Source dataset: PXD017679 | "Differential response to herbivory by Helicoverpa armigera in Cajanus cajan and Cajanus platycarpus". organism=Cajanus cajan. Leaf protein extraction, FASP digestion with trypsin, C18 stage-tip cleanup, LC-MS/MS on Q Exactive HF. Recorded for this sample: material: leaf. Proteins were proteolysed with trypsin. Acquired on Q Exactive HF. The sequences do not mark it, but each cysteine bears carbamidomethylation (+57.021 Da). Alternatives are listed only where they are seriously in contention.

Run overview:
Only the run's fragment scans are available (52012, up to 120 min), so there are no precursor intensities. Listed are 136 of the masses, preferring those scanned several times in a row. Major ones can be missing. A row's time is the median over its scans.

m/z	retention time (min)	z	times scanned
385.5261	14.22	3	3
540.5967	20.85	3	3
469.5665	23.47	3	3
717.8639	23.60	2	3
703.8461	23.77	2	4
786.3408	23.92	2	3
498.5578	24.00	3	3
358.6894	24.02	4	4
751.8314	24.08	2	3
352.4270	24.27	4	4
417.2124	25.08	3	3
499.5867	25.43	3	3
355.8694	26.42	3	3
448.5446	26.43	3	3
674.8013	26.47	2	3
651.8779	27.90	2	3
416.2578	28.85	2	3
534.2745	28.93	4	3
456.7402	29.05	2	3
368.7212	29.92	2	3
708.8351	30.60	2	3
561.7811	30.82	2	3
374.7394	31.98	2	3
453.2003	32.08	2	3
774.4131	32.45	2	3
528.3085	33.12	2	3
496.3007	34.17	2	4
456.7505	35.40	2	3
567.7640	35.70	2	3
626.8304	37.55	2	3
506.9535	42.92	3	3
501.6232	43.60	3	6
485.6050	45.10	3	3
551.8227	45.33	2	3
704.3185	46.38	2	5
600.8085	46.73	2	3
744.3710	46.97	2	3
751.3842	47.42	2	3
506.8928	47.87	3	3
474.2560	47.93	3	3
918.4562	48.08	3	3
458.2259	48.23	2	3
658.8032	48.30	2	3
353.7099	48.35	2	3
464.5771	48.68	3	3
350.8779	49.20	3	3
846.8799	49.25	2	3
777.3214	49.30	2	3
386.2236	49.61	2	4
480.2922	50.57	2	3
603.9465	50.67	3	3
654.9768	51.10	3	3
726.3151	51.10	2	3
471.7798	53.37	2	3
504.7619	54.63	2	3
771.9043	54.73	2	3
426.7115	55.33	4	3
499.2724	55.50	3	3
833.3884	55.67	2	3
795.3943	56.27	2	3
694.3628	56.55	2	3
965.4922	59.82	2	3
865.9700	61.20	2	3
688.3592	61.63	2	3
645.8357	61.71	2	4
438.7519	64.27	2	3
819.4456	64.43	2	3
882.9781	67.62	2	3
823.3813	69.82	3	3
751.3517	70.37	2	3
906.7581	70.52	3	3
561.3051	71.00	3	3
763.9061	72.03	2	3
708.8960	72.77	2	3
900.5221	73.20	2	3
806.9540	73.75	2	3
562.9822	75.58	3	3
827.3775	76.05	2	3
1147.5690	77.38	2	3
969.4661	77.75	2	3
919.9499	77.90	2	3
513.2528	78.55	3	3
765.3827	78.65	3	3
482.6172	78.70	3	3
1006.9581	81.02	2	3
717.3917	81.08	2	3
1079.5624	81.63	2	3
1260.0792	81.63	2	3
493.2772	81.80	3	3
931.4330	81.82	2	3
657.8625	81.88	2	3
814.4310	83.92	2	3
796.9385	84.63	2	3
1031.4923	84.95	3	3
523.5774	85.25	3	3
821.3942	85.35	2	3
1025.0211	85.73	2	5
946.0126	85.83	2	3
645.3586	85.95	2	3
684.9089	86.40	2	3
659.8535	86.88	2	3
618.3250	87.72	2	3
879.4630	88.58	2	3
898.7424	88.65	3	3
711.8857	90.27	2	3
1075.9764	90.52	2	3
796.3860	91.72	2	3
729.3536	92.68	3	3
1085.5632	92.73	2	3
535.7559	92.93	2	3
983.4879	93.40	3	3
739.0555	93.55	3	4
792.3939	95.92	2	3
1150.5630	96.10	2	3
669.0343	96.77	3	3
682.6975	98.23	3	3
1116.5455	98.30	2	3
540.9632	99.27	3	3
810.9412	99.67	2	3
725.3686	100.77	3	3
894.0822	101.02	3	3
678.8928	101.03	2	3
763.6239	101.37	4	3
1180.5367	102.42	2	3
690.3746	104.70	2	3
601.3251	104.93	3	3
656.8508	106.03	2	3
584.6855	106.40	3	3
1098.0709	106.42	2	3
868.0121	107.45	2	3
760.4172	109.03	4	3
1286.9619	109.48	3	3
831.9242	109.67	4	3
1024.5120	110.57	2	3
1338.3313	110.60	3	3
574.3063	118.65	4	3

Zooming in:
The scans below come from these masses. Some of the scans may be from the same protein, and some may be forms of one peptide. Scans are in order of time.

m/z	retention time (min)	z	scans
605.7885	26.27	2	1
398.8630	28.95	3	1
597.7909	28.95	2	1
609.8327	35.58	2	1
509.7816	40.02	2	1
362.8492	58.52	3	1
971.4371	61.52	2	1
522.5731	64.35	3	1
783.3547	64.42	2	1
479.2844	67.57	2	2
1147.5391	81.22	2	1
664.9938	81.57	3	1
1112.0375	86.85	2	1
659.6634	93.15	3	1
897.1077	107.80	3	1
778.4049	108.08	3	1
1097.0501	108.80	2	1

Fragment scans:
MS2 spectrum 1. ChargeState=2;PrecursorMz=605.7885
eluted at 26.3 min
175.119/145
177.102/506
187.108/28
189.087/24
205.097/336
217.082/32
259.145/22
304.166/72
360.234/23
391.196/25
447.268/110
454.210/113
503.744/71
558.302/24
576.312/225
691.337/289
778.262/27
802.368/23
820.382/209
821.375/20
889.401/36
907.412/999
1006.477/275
Best match: GFVSEDESGKR
Est. probability: 0.99
Close rivals: none
Protein: a variant or close relative of NADPH-protochlorophyllide oxidoreductase (KK1_003552, A0A151SR70)
Fragment annotation: {"y1": 175.119, "a2": 177.102, "int. VS": 187.108, "int. SE-CO": 189.087, "b2": 205.097, "int. SE": 217.082, "b3": 304.166, "y3": 360.234, "b4": 391.196, "y4": 447.268, "y8++": 454.210, "y9++": 503.744, "y5-H2O": 558.302, "y5": 576.312, "y6": 691.337, "y7-H2O": 802.368, "y7": 820.382, "y8-H2O": 889.401, "y8": 907.412, "y9": 1006.477}

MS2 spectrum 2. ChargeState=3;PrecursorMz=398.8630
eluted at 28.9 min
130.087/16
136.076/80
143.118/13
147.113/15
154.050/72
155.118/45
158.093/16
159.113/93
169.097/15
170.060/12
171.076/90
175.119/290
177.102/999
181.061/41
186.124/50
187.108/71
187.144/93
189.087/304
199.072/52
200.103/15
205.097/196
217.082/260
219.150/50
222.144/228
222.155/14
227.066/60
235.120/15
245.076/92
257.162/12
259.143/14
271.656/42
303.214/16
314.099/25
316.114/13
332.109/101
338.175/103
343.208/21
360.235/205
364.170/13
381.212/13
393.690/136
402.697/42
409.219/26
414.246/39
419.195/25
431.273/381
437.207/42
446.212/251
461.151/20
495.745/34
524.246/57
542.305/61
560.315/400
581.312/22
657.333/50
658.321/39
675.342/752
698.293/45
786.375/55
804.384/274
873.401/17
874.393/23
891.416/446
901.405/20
Best match: GFVSEDEAGKR
Est. probability: 0.99
Close rivals: none
Protein: NADPH-protochlorophyllide oxidoreductase (KK1_003552, A0A151SR70)
Fragment annotation: {"y1-NH3": 158.093, "int. VS-CO": 159.113, "int. VS-H2O": 169.097, "y1": 175.119, "a2": 177.102, "int. GK": 186.124, "int. VS": 187.108, "int. SE-CO": 189.087, "int. SE-H2O": 199.072, "b2": 205.097, "int. SE": 217.082, "int. ED-H2O": 227.066, "int. ED": 245.076, "int. AGK": 257.162, "y5-H2O++": 271.656, "y2": 303.214, "int. SED-H2O": 314.099, "int. DEA": 316.114, "int. SED": 332.109, "y6++": 338.175, "y3-NH3": 343.208, "y3": 360.235, "y7-H2O++": 393.690, "y7++": 402.697, "y4-NH3": 414.246, "y4": 431.273, "y8-H2O++": 437.207, "y8++": 446.212, "int. SEDE": 461.151, "y9++": 495.745, "y5-H2O": 542.305, "y5": 560.315, "y6-H2O": 657.333, "y6-NH3": 658.321, "y6": 675.342, "y7-H2O": 786.375, "y7": 804.384, "y8-H2O": 873.401, "y8-NH3": 874.393, "y8": 891.416}

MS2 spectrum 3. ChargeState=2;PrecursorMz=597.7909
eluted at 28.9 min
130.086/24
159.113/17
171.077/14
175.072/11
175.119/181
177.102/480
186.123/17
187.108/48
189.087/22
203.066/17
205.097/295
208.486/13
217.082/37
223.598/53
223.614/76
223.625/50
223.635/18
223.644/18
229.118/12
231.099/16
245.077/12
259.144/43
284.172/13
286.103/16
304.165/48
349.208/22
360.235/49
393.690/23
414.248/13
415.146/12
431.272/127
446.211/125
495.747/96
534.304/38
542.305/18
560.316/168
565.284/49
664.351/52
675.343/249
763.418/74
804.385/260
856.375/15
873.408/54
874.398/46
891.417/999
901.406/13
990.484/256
The same neutral mass as scan 2, in a different charge state and at about the same time. Shared peaks include scan 2's y3, y4, y5, y6, y7, y8, y8++ and y9++.
Best match: GFVSEDEAGKR
Est. probability: 0.99
Close rivals: none
Protein: NADPH-protochlorophyllide oxidoreductase (KK1_003552, A0A151SR70)
Fragment annotation: {"int. VS-CO": 159.113, "y1": 175.119, "a2": 177.102, "int. GK": 186.123, "int. VS": 187.108, "int. SE-CO": 189.087, "b2": 205.097, "int. SE": 217.082, "int. ED": 245.077, "b3": 304.165, "y3": 360.235, "y7-H2O++": 393.690, "y4-NH3": 414.248, "y4": 431.272, "y8++": 446.211, "y9++": 495.747, "y5-H2O": 542.305, "y5": 560.316, "y6": 675.343, "y7": 804.385, "y8-H2O": 873.408, "y8-NH3": 874.398, "y8": 891.417, "y9": 990.484}

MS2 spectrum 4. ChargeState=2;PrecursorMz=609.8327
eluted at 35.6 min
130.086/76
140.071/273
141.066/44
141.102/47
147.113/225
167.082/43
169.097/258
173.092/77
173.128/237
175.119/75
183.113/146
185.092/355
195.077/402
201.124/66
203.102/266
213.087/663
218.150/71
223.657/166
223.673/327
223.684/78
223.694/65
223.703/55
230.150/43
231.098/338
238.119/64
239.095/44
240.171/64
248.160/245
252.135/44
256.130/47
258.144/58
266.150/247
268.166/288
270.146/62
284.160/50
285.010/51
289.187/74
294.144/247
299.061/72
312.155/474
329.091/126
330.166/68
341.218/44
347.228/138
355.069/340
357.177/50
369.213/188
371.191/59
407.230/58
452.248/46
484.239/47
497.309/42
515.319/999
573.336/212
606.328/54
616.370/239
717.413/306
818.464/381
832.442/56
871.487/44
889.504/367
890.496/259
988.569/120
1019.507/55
Best match: ETVATTTPAVTK
Est. probability: 0.99
Close rivals: none
Protein: NADPH-protochlorophyllide oxidoreductase (KK1_003552, A0A151SR70)
Fragment annotation: {"y1-NH3": 130.086, "int. PA-CO": 141.102, "y1": 147.113, "int. PA": 169.097, "int. AT": 173.092, "int. TV-CO": 173.128, "int. TV-H2O": 183.113, "int. TV": 201.124, "a2": 203.102, "b2-H2O": 213.087, "y2-H2O": 230.150, "b2": 231.098, "y2": 248.160, "int. TPA-H2O": 252.135, "int. PAV": 268.166, "int. TPA": 270.146, "b3-H2O": 312.155, "b3": 330.166, "y3": 347.228, "int. TPAV": 369.213, "int. TTPA": 371.191, "b5-H2O": 484.239, "y5-H2O": 497.309, "y5": 515.319, "y6": 616.370, "y7": 717.413, "y8": 818.464, "y9-H2O": 871.487, "y9": 889.504, "y10": 988.569}

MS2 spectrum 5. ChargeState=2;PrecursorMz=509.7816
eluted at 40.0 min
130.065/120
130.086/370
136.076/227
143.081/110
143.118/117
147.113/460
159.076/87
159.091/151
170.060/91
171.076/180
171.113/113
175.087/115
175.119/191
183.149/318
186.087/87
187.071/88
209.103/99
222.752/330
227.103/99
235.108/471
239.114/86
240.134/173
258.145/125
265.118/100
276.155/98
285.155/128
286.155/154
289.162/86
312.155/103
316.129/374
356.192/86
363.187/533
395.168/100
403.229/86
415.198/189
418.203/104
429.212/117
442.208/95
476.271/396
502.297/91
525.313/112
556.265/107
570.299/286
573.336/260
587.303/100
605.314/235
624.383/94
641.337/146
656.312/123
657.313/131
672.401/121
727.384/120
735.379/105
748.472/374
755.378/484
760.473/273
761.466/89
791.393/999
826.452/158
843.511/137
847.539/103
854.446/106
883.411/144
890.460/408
Best match: KVWEISEK
Est. probability: 0.99
Close rivals: none
Protein: NADPH-protochlorophyllide oxidoreductase (KK1_003552, A0A151SR70)
Fragment annotation: {"y1-NH3": 130.086, "y1": 147.113, "imm W": 159.091, "y2-H2O": 258.145, "y2": 276.155, "y3": 363.187, "int. VWE": 415.198, "int. WEI": 429.212, "y4": 476.271, "y5-H2O": 587.303, "y5": 605.314, "y6": 791.393, "b7-H2O": 854.446, "y7": 890.460}

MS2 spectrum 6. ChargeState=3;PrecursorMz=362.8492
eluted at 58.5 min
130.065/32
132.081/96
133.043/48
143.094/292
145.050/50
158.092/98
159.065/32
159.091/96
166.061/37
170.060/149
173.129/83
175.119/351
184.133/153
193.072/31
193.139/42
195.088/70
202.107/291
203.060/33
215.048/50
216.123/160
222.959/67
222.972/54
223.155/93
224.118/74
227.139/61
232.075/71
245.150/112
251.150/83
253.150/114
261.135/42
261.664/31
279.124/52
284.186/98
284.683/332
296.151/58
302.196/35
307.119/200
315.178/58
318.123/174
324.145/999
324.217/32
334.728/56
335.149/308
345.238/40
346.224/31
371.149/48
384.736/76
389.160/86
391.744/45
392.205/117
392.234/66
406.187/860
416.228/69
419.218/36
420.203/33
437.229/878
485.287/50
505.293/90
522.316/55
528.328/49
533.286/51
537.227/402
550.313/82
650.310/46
Best match: WHIIMACR
Est. probability: 0.99
Close rivals: none
Protein: NADPH-protochlorophyllide oxidoreductase (KK1_003552, A0A151SR70)
Fragment annotation: {"imm C(cam)": 133.043, "y1-NH3": 158.092, "imm W": 159.091, "y1": 175.119, "int. HI-CO": 223.155, "int. AC": 232.075, "int. HI": 251.150, "a2": 296.151, "y2-NH3": 318.123, "b2": 324.145, "y2": 335.149, "y3-NH3": 389.160, "y3": 406.187, "b3-H2O": 419.218, "b3": 437.229, "a4": 522.316, "y4": 537.227, "b4": 550.313, "y5": 650.310}

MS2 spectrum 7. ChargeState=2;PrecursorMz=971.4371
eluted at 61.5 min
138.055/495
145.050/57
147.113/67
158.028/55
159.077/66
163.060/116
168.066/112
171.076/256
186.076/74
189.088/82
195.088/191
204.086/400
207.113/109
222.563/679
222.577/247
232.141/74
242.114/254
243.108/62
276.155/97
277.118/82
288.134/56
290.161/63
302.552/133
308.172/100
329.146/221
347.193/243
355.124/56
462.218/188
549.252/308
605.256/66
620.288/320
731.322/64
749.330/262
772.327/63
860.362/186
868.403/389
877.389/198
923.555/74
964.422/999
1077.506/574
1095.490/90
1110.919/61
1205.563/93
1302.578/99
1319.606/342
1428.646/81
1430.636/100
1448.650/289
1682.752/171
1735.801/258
Best match: TSASFENQLSQEASDAEK
Est. probability: 0.99
Close rivals: none
Protein: NADPH-protochlorophyllide oxidoreductase (KK1_003552, A0A151SR70)
Fragment annotation: {"y1": 147.113, "int. SA": 159.077, "b2-H2O": 171.076, "b2": 189.088, "b3-H2O": 242.114, "int. NQ": 243.108, "y2": 276.155, "int. FE": 277.118, "b4-H2O": 329.146, "y3": 347.193, "y4": 462.218, "y5": 549.252, "b6-H2O": 605.256, "y6": 620.288, "y7-H2O": 731.322, "y7": 749.330, "y8-NH3": 860.362, "y8": 877.389, "y9": 964.422, "y10": 1077.506, "y11": 1205.563, "y12-NH3": 1302.578, "y12": 1319.606, "y13-H2O": 1430.636, "y13": 1448.650, "y15": 1682.752}

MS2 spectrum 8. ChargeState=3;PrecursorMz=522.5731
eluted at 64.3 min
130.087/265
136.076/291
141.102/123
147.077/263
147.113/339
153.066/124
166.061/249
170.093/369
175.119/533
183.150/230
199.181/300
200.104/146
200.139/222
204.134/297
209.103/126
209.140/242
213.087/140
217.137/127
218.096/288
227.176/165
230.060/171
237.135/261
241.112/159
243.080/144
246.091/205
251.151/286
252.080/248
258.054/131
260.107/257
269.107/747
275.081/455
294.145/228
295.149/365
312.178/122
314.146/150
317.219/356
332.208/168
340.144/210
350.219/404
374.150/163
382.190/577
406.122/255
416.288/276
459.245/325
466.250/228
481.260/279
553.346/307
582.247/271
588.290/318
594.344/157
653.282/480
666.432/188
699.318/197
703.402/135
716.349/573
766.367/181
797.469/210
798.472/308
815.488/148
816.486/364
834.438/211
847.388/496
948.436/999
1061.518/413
Best match: VCNMLTMQEFHR
Est. probability: 0.99
Close rivals: none
Protein: NADPH-protochlorophyllide oxidoreductase (KK1_003552, A0A151SR70)
Fragment annotation: {"y1": 175.119, "b2": 260.107, "y2-NH3": 295.149, "y2": 312.178, "b3": 374.150, "int. CNM": 406.122, "y3": 459.245, "y4": 588.290, "y5-NH3": 699.318, "y5": 716.349, "y6": 847.388, "y7": 948.436, "y8": 1061.518}
Probably co-isolated: MHAQNAIMLHVLGK, charge 3, m/z 521.61; its peaks: y1 147.113, y2 204.134, b2 269.107, y3 317.219, b3 340.144, y4 416.288, y5 553.346, b5 582.247, b6 653.282, y6 666.432, b7 766.367, y7 797.469

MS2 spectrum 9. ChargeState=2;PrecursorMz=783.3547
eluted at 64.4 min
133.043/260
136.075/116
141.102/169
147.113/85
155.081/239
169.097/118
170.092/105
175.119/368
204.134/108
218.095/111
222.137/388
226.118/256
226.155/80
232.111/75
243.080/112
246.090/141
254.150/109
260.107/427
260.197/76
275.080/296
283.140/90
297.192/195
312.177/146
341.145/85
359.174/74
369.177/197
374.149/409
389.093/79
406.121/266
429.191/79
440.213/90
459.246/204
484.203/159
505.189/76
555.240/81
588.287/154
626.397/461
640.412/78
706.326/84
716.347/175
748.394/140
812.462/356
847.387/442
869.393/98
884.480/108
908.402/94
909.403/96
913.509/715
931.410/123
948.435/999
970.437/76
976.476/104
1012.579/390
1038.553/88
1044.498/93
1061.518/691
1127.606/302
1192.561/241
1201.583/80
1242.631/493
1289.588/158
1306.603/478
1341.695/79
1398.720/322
Same neutral mass as scan 8, at another charge and at about the same time. Shared peaks include scan 8's y1, y2, y3, y4, y5, y6, y7 and y8.
Best match: VCNMLTMQEFHR
Est. probability: 0.99
Close rivals: none
Protein: NADPH-protochlorophyllide oxidoreductase (KK1_003552, A0A151SR70)
Fragment annotation: {"imm C(cam)": 133.043, "y1": 175.119, "a2": 232.111, "b2": 260.107, "y2": 312.177, "int. NML": 359.174, "b3": 374.149, "int. CNM": 406.121, "y3": 459.246, "b4": 505.189, "y4": 588.287, "y5": 716.347, "y6": 847.387, "y7-NH3": 931.410, "y7": 948.435, "y8-NH3": 1044.498, "y8": 1061.518, "y9": 1192.561, "y10-NH3": 1289.588, "y10": 1306.603}
Probably co-isolated: APGVDDVTGEPLIQR, charge 2, m/z 783.91; its peaks: b2 169.097, b3 226.118, b5 440.213, b6 555.240, y5 626.397, y7 812.462, y8 913.509, y9 1012.579, y10 1127.606, y11 1242.631, y12 1341.695, y13 1398.720

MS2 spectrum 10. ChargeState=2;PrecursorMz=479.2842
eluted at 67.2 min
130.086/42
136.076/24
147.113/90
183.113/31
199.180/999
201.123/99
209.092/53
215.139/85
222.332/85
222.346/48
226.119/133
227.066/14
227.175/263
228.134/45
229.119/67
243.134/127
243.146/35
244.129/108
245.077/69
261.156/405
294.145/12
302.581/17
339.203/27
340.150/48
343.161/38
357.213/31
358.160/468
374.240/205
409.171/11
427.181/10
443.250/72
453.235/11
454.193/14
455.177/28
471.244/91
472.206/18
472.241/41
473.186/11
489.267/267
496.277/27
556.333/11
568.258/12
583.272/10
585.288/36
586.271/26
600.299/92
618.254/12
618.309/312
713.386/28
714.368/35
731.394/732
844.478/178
Best match: LLLEDLNK
Est. probability: 0.99
Close rivals: none
Protein: NADPH-protochlorophyllide oxidoreductase (KK1_003552, A0A151SR70)
Fragment annotation: {"y1-NH3": 130.086, "y1": 147.113, "a2": 199.180, "int. DL-CO": 201.123, "int. LE-CO": 215.139, "int. ED-H2O": 227.066, "b2": 227.175, "int. LN": 228.134, "int. DL": 229.119, "int. LE": 243.134, "y2-H2O": 243.146, "y2-NH3": 244.129, "int. ED": 245.077, "y2": 261.156, "int. LED-H2O": 340.150, "int. DLN": 343.161, "y3-NH3": 357.213, "int. LED": 358.160, "y3": 374.240, "int. LLED": 471.244, "int. EDLN": 472.206, "y4-NH3": 472.241, "y4": 489.267, "y5-H2O": 600.299, "y5": 618.309, "y6-H2O": 713.386, "y6-NH3": 714.368, "y6": 731.394, "y7": 844.478}

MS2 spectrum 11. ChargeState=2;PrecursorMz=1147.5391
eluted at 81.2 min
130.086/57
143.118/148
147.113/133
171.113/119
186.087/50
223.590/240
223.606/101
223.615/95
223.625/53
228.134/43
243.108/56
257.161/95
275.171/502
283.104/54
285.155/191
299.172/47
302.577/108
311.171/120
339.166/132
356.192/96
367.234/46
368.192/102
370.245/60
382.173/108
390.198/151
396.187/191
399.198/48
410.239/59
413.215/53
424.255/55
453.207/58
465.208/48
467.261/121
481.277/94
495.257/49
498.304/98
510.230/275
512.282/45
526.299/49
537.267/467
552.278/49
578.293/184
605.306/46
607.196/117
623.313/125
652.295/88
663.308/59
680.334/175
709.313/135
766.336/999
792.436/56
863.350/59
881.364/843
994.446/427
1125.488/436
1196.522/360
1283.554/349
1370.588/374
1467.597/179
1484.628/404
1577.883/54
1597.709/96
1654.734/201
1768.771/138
Best match: GLQGGLNGLNSSAMIDGGDFDGAK
Est. probability: 0.99
Close rivals: none
Protein: NADPH-protochlorophyllide oxidoreductase (KK1_003552, A0A151SR70)
Fragment annotation: {"y1-NH3": 130.086, "a2": 143.118, "y1": 147.113, "b2": 171.113, "int. QG": 186.087, "int. LN": 228.134, "int. QGG": 243.108, "y3-H2O": 257.161, "y3": 275.171, "int. GLN": 285.155, "b3": 299.172, "b4-NH3": 339.166, "b4": 356.192, "y4": 390.198, "b5-NH3": 396.187, "int. NGLN": 399.198, "b5": 413.215, "a6": 498.304, "b6": 526.299, "y5": 537.267, "b7-NH3": 623.313, "y6": 652.295, "b8-NH3": 680.334, "y7": 709.313, "y8": 766.336, "b9-H2O": 792.436, "y9-H2O": 863.350, "y9": 881.364, "y10": 994.446, "y11": 1125.488, "y12": 1196.522, "y13": 1283.554, "y14": 1370.588, "y15-NH3": 1467.597, "y15": 1484.628, "y16": 1597.709, "y17": 1654.734, "y18": 1768.771}

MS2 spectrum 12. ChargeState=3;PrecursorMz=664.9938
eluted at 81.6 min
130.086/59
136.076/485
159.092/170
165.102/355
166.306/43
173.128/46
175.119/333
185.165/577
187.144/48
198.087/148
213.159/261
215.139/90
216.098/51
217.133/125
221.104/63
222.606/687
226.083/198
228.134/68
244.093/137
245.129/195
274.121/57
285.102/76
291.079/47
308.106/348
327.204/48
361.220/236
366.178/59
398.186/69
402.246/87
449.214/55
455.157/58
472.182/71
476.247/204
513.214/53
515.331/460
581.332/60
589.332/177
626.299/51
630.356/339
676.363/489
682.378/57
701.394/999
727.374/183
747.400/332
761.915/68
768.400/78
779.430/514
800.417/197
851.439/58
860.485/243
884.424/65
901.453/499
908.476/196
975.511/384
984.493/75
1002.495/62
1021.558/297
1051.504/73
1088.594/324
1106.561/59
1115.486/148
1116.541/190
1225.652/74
Best match: ENYTIM[Oxidation]HLDLASLDSVR
Est. probability: 0.99
Close rivals: none
Protein: NADPH-protochlorophyllide oxidoreductase (KK1_003552, A0A151SR70)
Fragment annotation: {"imm Y": 136.076, "y1": 175.119, "a2": 216.098, "b2-H2O": 226.083, "b2": 244.093, "y3": 361.220, "int. HLD": 366.178, "int. IM[Oxidation]H": 398.186, "y4": 476.247, "int. M[Oxidation]HLD": 513.214, "y5": 589.332, "y6": 676.363, "y7": 747.400, "y8": 860.485, "y9": 975.511, "y10": 1088.594, "b9-H2O": 1115.486, "y11": 1225.652}

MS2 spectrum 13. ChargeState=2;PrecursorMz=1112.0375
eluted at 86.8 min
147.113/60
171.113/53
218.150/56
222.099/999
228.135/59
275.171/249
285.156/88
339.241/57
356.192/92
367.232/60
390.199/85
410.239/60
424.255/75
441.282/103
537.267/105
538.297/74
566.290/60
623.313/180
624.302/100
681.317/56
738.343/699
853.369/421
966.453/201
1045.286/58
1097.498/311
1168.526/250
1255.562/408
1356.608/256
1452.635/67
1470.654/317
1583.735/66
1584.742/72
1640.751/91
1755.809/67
Best match: GLAGGLNGLNTSAMIDGGSFDGAK
Est. probability: 0.99
Close rivals: none
Protein: a variant or close relative of NADPH-protochlorophyllide oxidoreductase (KK1_003552, A0A151SR70)
Fragment annotation: {"y1": 147.113, "b2": 171.113, "y2": 218.150, "int. LN": 228.135, "y3": 275.171, "int. GLN": 285.156, "b5": 356.192, "y4": 390.199, "y5": 537.267, "b7-NH3": 566.290, "b8-NH3": 623.313, "y6": 624.302, "y7": 681.317, "y8": 738.343, "y9": 853.369, "y10": 966.453, "y11": 1097.498, "y12": 1168.526, "y13": 1255.562, "y14": 1356.608, "y15-H2O": 1452.635, "y15": 1470.654, "y16": 1583.735, "y16 M+1": 1584.742, "y17": 1640.751}

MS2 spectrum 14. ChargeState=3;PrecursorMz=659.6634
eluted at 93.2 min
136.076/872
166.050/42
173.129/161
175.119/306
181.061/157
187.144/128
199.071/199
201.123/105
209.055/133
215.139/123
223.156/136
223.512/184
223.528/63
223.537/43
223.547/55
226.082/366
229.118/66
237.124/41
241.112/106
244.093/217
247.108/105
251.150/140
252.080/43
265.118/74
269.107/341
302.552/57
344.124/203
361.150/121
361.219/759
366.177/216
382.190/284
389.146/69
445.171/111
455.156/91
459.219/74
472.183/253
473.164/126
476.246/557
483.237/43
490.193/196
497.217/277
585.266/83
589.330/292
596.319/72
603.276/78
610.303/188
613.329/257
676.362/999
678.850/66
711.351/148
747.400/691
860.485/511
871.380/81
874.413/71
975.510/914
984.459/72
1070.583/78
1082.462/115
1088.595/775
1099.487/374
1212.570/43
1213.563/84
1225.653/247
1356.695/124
Against scan 12, the neutral mass is about 15.99 Da lighter. Recurring here: scan 12's y4, y5, y6, y7, y8, y9, y10 and y11.
Best match: ENYTIMHLDLASLDSVR
Est. probability: 0.99
Close rivals: none
Protein: NADPH-protochlorophyllide oxidoreductase (KK1_003552, A0A151SR70)
Fragment annotation: {"imm Y": 136.076, "int. SL-CO": 173.129, "y1": 175.119, "int. TI-CO": 187.144, "int. SL": 201.123, "int. TI": 215.139, "int. HL-CO": 223.156, "b2-H2O": 226.082, "int. LD": 229.118, "int. YT-CO": 237.124, "int. MH-CO": 241.112, "b2": 244.093, "int. YT-H2O": 247.108, "int. HL": 251.150, "int. YT": 265.118, "int. MH": 269.107, "y3": 361.219, "int. HLD": 366.177, "int. IMH": 382.190, "b3-H2O": 389.146, "y4-NH3": 459.219, "y4": 476.246, "int. TIMH": 483.237, "b4-H2O": 490.193, "int. MHLD": 497.217, "y5": 589.330, "b5-H2O": 603.276, "y11++": 613.329, "y6": 676.362, "y12++": 678.850, "y7": 747.400, "y8": 860.485, "b7-H2O": 871.380, "y9": 975.510, "b8-H2O": 984.459, "y10-H2O": 1070.583, "y10": 1088.595, "b9-H2O": 1099.487, "b10-H2O": 1212.570, "b10-NH3": 1213.563, "y11": 1225.653, "y12": 1356.695}

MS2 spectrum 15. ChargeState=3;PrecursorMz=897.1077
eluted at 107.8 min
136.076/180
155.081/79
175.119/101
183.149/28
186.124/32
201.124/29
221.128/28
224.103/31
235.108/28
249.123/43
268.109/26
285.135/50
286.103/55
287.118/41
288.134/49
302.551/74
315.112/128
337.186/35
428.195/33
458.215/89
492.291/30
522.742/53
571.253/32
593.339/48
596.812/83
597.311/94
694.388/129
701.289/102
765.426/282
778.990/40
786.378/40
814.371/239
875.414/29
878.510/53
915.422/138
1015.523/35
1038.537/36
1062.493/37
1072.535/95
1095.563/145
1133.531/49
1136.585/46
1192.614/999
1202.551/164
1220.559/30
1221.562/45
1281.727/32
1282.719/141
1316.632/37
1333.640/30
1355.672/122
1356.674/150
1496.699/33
Best match: FHEETGITFASLYPGCIATTGLFR selected as M+1
Est. probability: 0.99
Close rivals: none
Protein: NADPH-protochlorophyllide oxidoreductase (KK1_003552, A0A151SR70)
Fragment annotation: {"imm Y": 136.076, "int. PG": 155.081, "y1": 175.119, "int. SL": 201.124, "int. TF-CO": 221.128, "int. TF": 249.123, "b2": 285.135, "int. PGC": 315.112, "int. PGCI": 428.195, "b8++": 458.215, "y4": 492.291, "b9-H2O++": 522.742, "y5": 593.339, "y11++": 596.812, "y11++ M+1": 597.311, "y6": 694.388, "b6": 701.289, "y7": 765.426, "a7": 786.378, "b7": 814.371, "y8": 878.510, "b8": 915.422, "y9": 1038.537, "b9": 1062.493, "y10": 1095.563, "b10": 1133.531, "y11": 1192.614, "b11-H2O": 1202.551, "b11": 1220.559, "b11 M+1": 1221.562, "b12": 1333.640, "y12": 1355.672, "y12 M+1": 1356.674, "b13": 1496.699}

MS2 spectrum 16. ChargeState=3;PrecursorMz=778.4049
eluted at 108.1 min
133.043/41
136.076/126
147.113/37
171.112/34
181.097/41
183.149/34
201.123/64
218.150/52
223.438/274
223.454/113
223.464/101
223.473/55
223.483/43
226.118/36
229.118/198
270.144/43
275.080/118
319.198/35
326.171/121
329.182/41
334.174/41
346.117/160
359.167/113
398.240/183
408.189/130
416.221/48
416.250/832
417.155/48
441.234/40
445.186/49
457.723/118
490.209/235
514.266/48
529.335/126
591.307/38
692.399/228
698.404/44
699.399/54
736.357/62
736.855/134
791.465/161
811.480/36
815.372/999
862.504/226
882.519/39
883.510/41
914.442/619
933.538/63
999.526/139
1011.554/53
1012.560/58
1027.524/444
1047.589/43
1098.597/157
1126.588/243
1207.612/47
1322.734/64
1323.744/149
Best match: RSDMPLDVLVCNAAVYLPTAK
Est. probability: 0.99
Close rivals: none
Protein: NADPH-protochlorophyllide oxidoreductase (KK1_003552, A0A151SR70)
Fragment annotation: {"imm C(cam)": 133.043, "imm Y": 136.076, "y1": 147.113, "int. AV": 171.112, "y2-NH3": 201.123, "y2": 218.150, "int. LD": 229.118, "int. PTA": 270.144, "int. CN": 275.080, "y3": 319.198, "int. PLD": 326.171, "int. AVY": 334.174, "int. CNA": 346.117, "b3": 359.167, "y4-H2O": 398.240, "b7++": 408.189, "y4": 416.250, "int. CNAA": 417.155, "int. VCNA": 445.186, "b8++": 457.723, "b4": 490.209, "b9++": 514.266, "y5": 529.335, "y6": 692.399, "b13++": 736.357, "y7": 791.465, "b7": 815.372, "y8": 862.504, "b8": 914.442, "y9": 933.538, "a9": 999.526, "b9": 1027.524, "y10": 1047.589, "a10": 1098.597, "b10": 1126.588, "y11": 1207.612}

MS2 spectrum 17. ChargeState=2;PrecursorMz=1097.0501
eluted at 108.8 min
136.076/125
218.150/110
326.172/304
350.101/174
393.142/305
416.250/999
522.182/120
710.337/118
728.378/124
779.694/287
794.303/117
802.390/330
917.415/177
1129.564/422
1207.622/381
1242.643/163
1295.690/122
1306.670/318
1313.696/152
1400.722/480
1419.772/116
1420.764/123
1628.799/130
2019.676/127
Against scan 16, this peptide measures about 140.11 Da lighter. Recurring here: scan 16's y2, y4 and y11. Shifted by that mass: scan 16's b4 to 350.101 (b3 here).
Best match: SDM[Oxidation]PLDVLVCNAAVYLPTAK
Est. probability: 0.90
Close rivals: none
Protein: NADPH-protochlorophyllide oxidoreductase (KK1_003552, A0A151SR70)
Fragment annotation: {"imm Y": 136.076, "y2": 218.150, "int. PLD": 326.172, "b3": 350.101, "y4": 416.250, "b7-CH4SO": 710.337, "y11": 1207.622, "y12": 1306.670, "y13": 1419.772, "y13 M+1": 1420.764}

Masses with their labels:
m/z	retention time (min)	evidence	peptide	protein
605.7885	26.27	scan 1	GFVSEDESGKR	a variant or close relative of NADPH-protochlorophyllide oxidoreductase (A0A151SR70)
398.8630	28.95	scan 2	GFVSEDEAGKR	NADPH-protochlorophyllide oxidoreductase (A0A151SR70)
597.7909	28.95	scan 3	GFVSEDEAGKR	NADPH-protochlorophyllide oxidoreductase (A0A151SR70)
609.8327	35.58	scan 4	ETVATTTPAVTK	NADPH-protochlorophyllide oxidoreductase (A0A151SR70)
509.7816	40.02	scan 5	KVWEISEK	NADPH-protochlorophyllide oxidoreductase (A0A151SR70)
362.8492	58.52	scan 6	WHIIMACR	NADPH-protochlorophyllide oxidoreductase (A0A151SR70)
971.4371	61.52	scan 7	TSASFENQLSQEASDAEK	NADPH-protochlorophyllide oxidoreductase (A0A151SR70)
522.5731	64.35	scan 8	VCNMLTMQEFHR	NADPH-protochlorophyllide oxidoreductase (A0A151SR70)
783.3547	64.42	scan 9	VCNMLTMQEFHR	NADPH-protochlorophyllide oxidoreductase (A0A151SR70)
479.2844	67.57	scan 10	LLLEDLNK	NADPH-protochlorophyllide oxidoreductase (A0A151SR70)
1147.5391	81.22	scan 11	GLQGGLNGLNSSAMIDGGDFDGAK	NADPH-protochlorophyllide oxidoreductase (A0A151SR70)
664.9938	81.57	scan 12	ENYTIM[Oxidation]HLDLASLDSVR	NADPH-protochlorophyllide oxidoreductase (A0A151SR70)
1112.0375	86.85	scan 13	GLAGGLNGLNTSAMIDGGSFDGAK	a variant or close relative of NADPH-protochlorophyllide oxidoreductase (A0A151SR70)
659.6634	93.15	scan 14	ENYTIMHLDLASLDSVR	NADPH-protochlorophyllide oxidoreductase (A0A151SR70)
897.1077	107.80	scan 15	FHEETGITFASLYPGCIATTGLFR selected as M+1	NADPH-protochlorophyllide oxidoreductase (A0A151SR70)
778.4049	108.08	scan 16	RSDMPLDVLVCNAAVYLPTAK	NADPH-protochlorophyllide oxidoreductase (A0A151SR70)
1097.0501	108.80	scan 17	SDM[Oxidation]PLDVLVCNAAVYLPTAK	NADPH-protochlorophyllide oxidoreductase (A0A151SR70)

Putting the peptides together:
- Scans 1, 2, 3, 4, 5, 6, 7, 8, 9, 10, 11, 12, 13, 14, 15, 16 and 17: 14 peptides of NADPH-protochlorophyllide oxidoreductase (KK1_003552, A0A151SR70) or of its close relatives.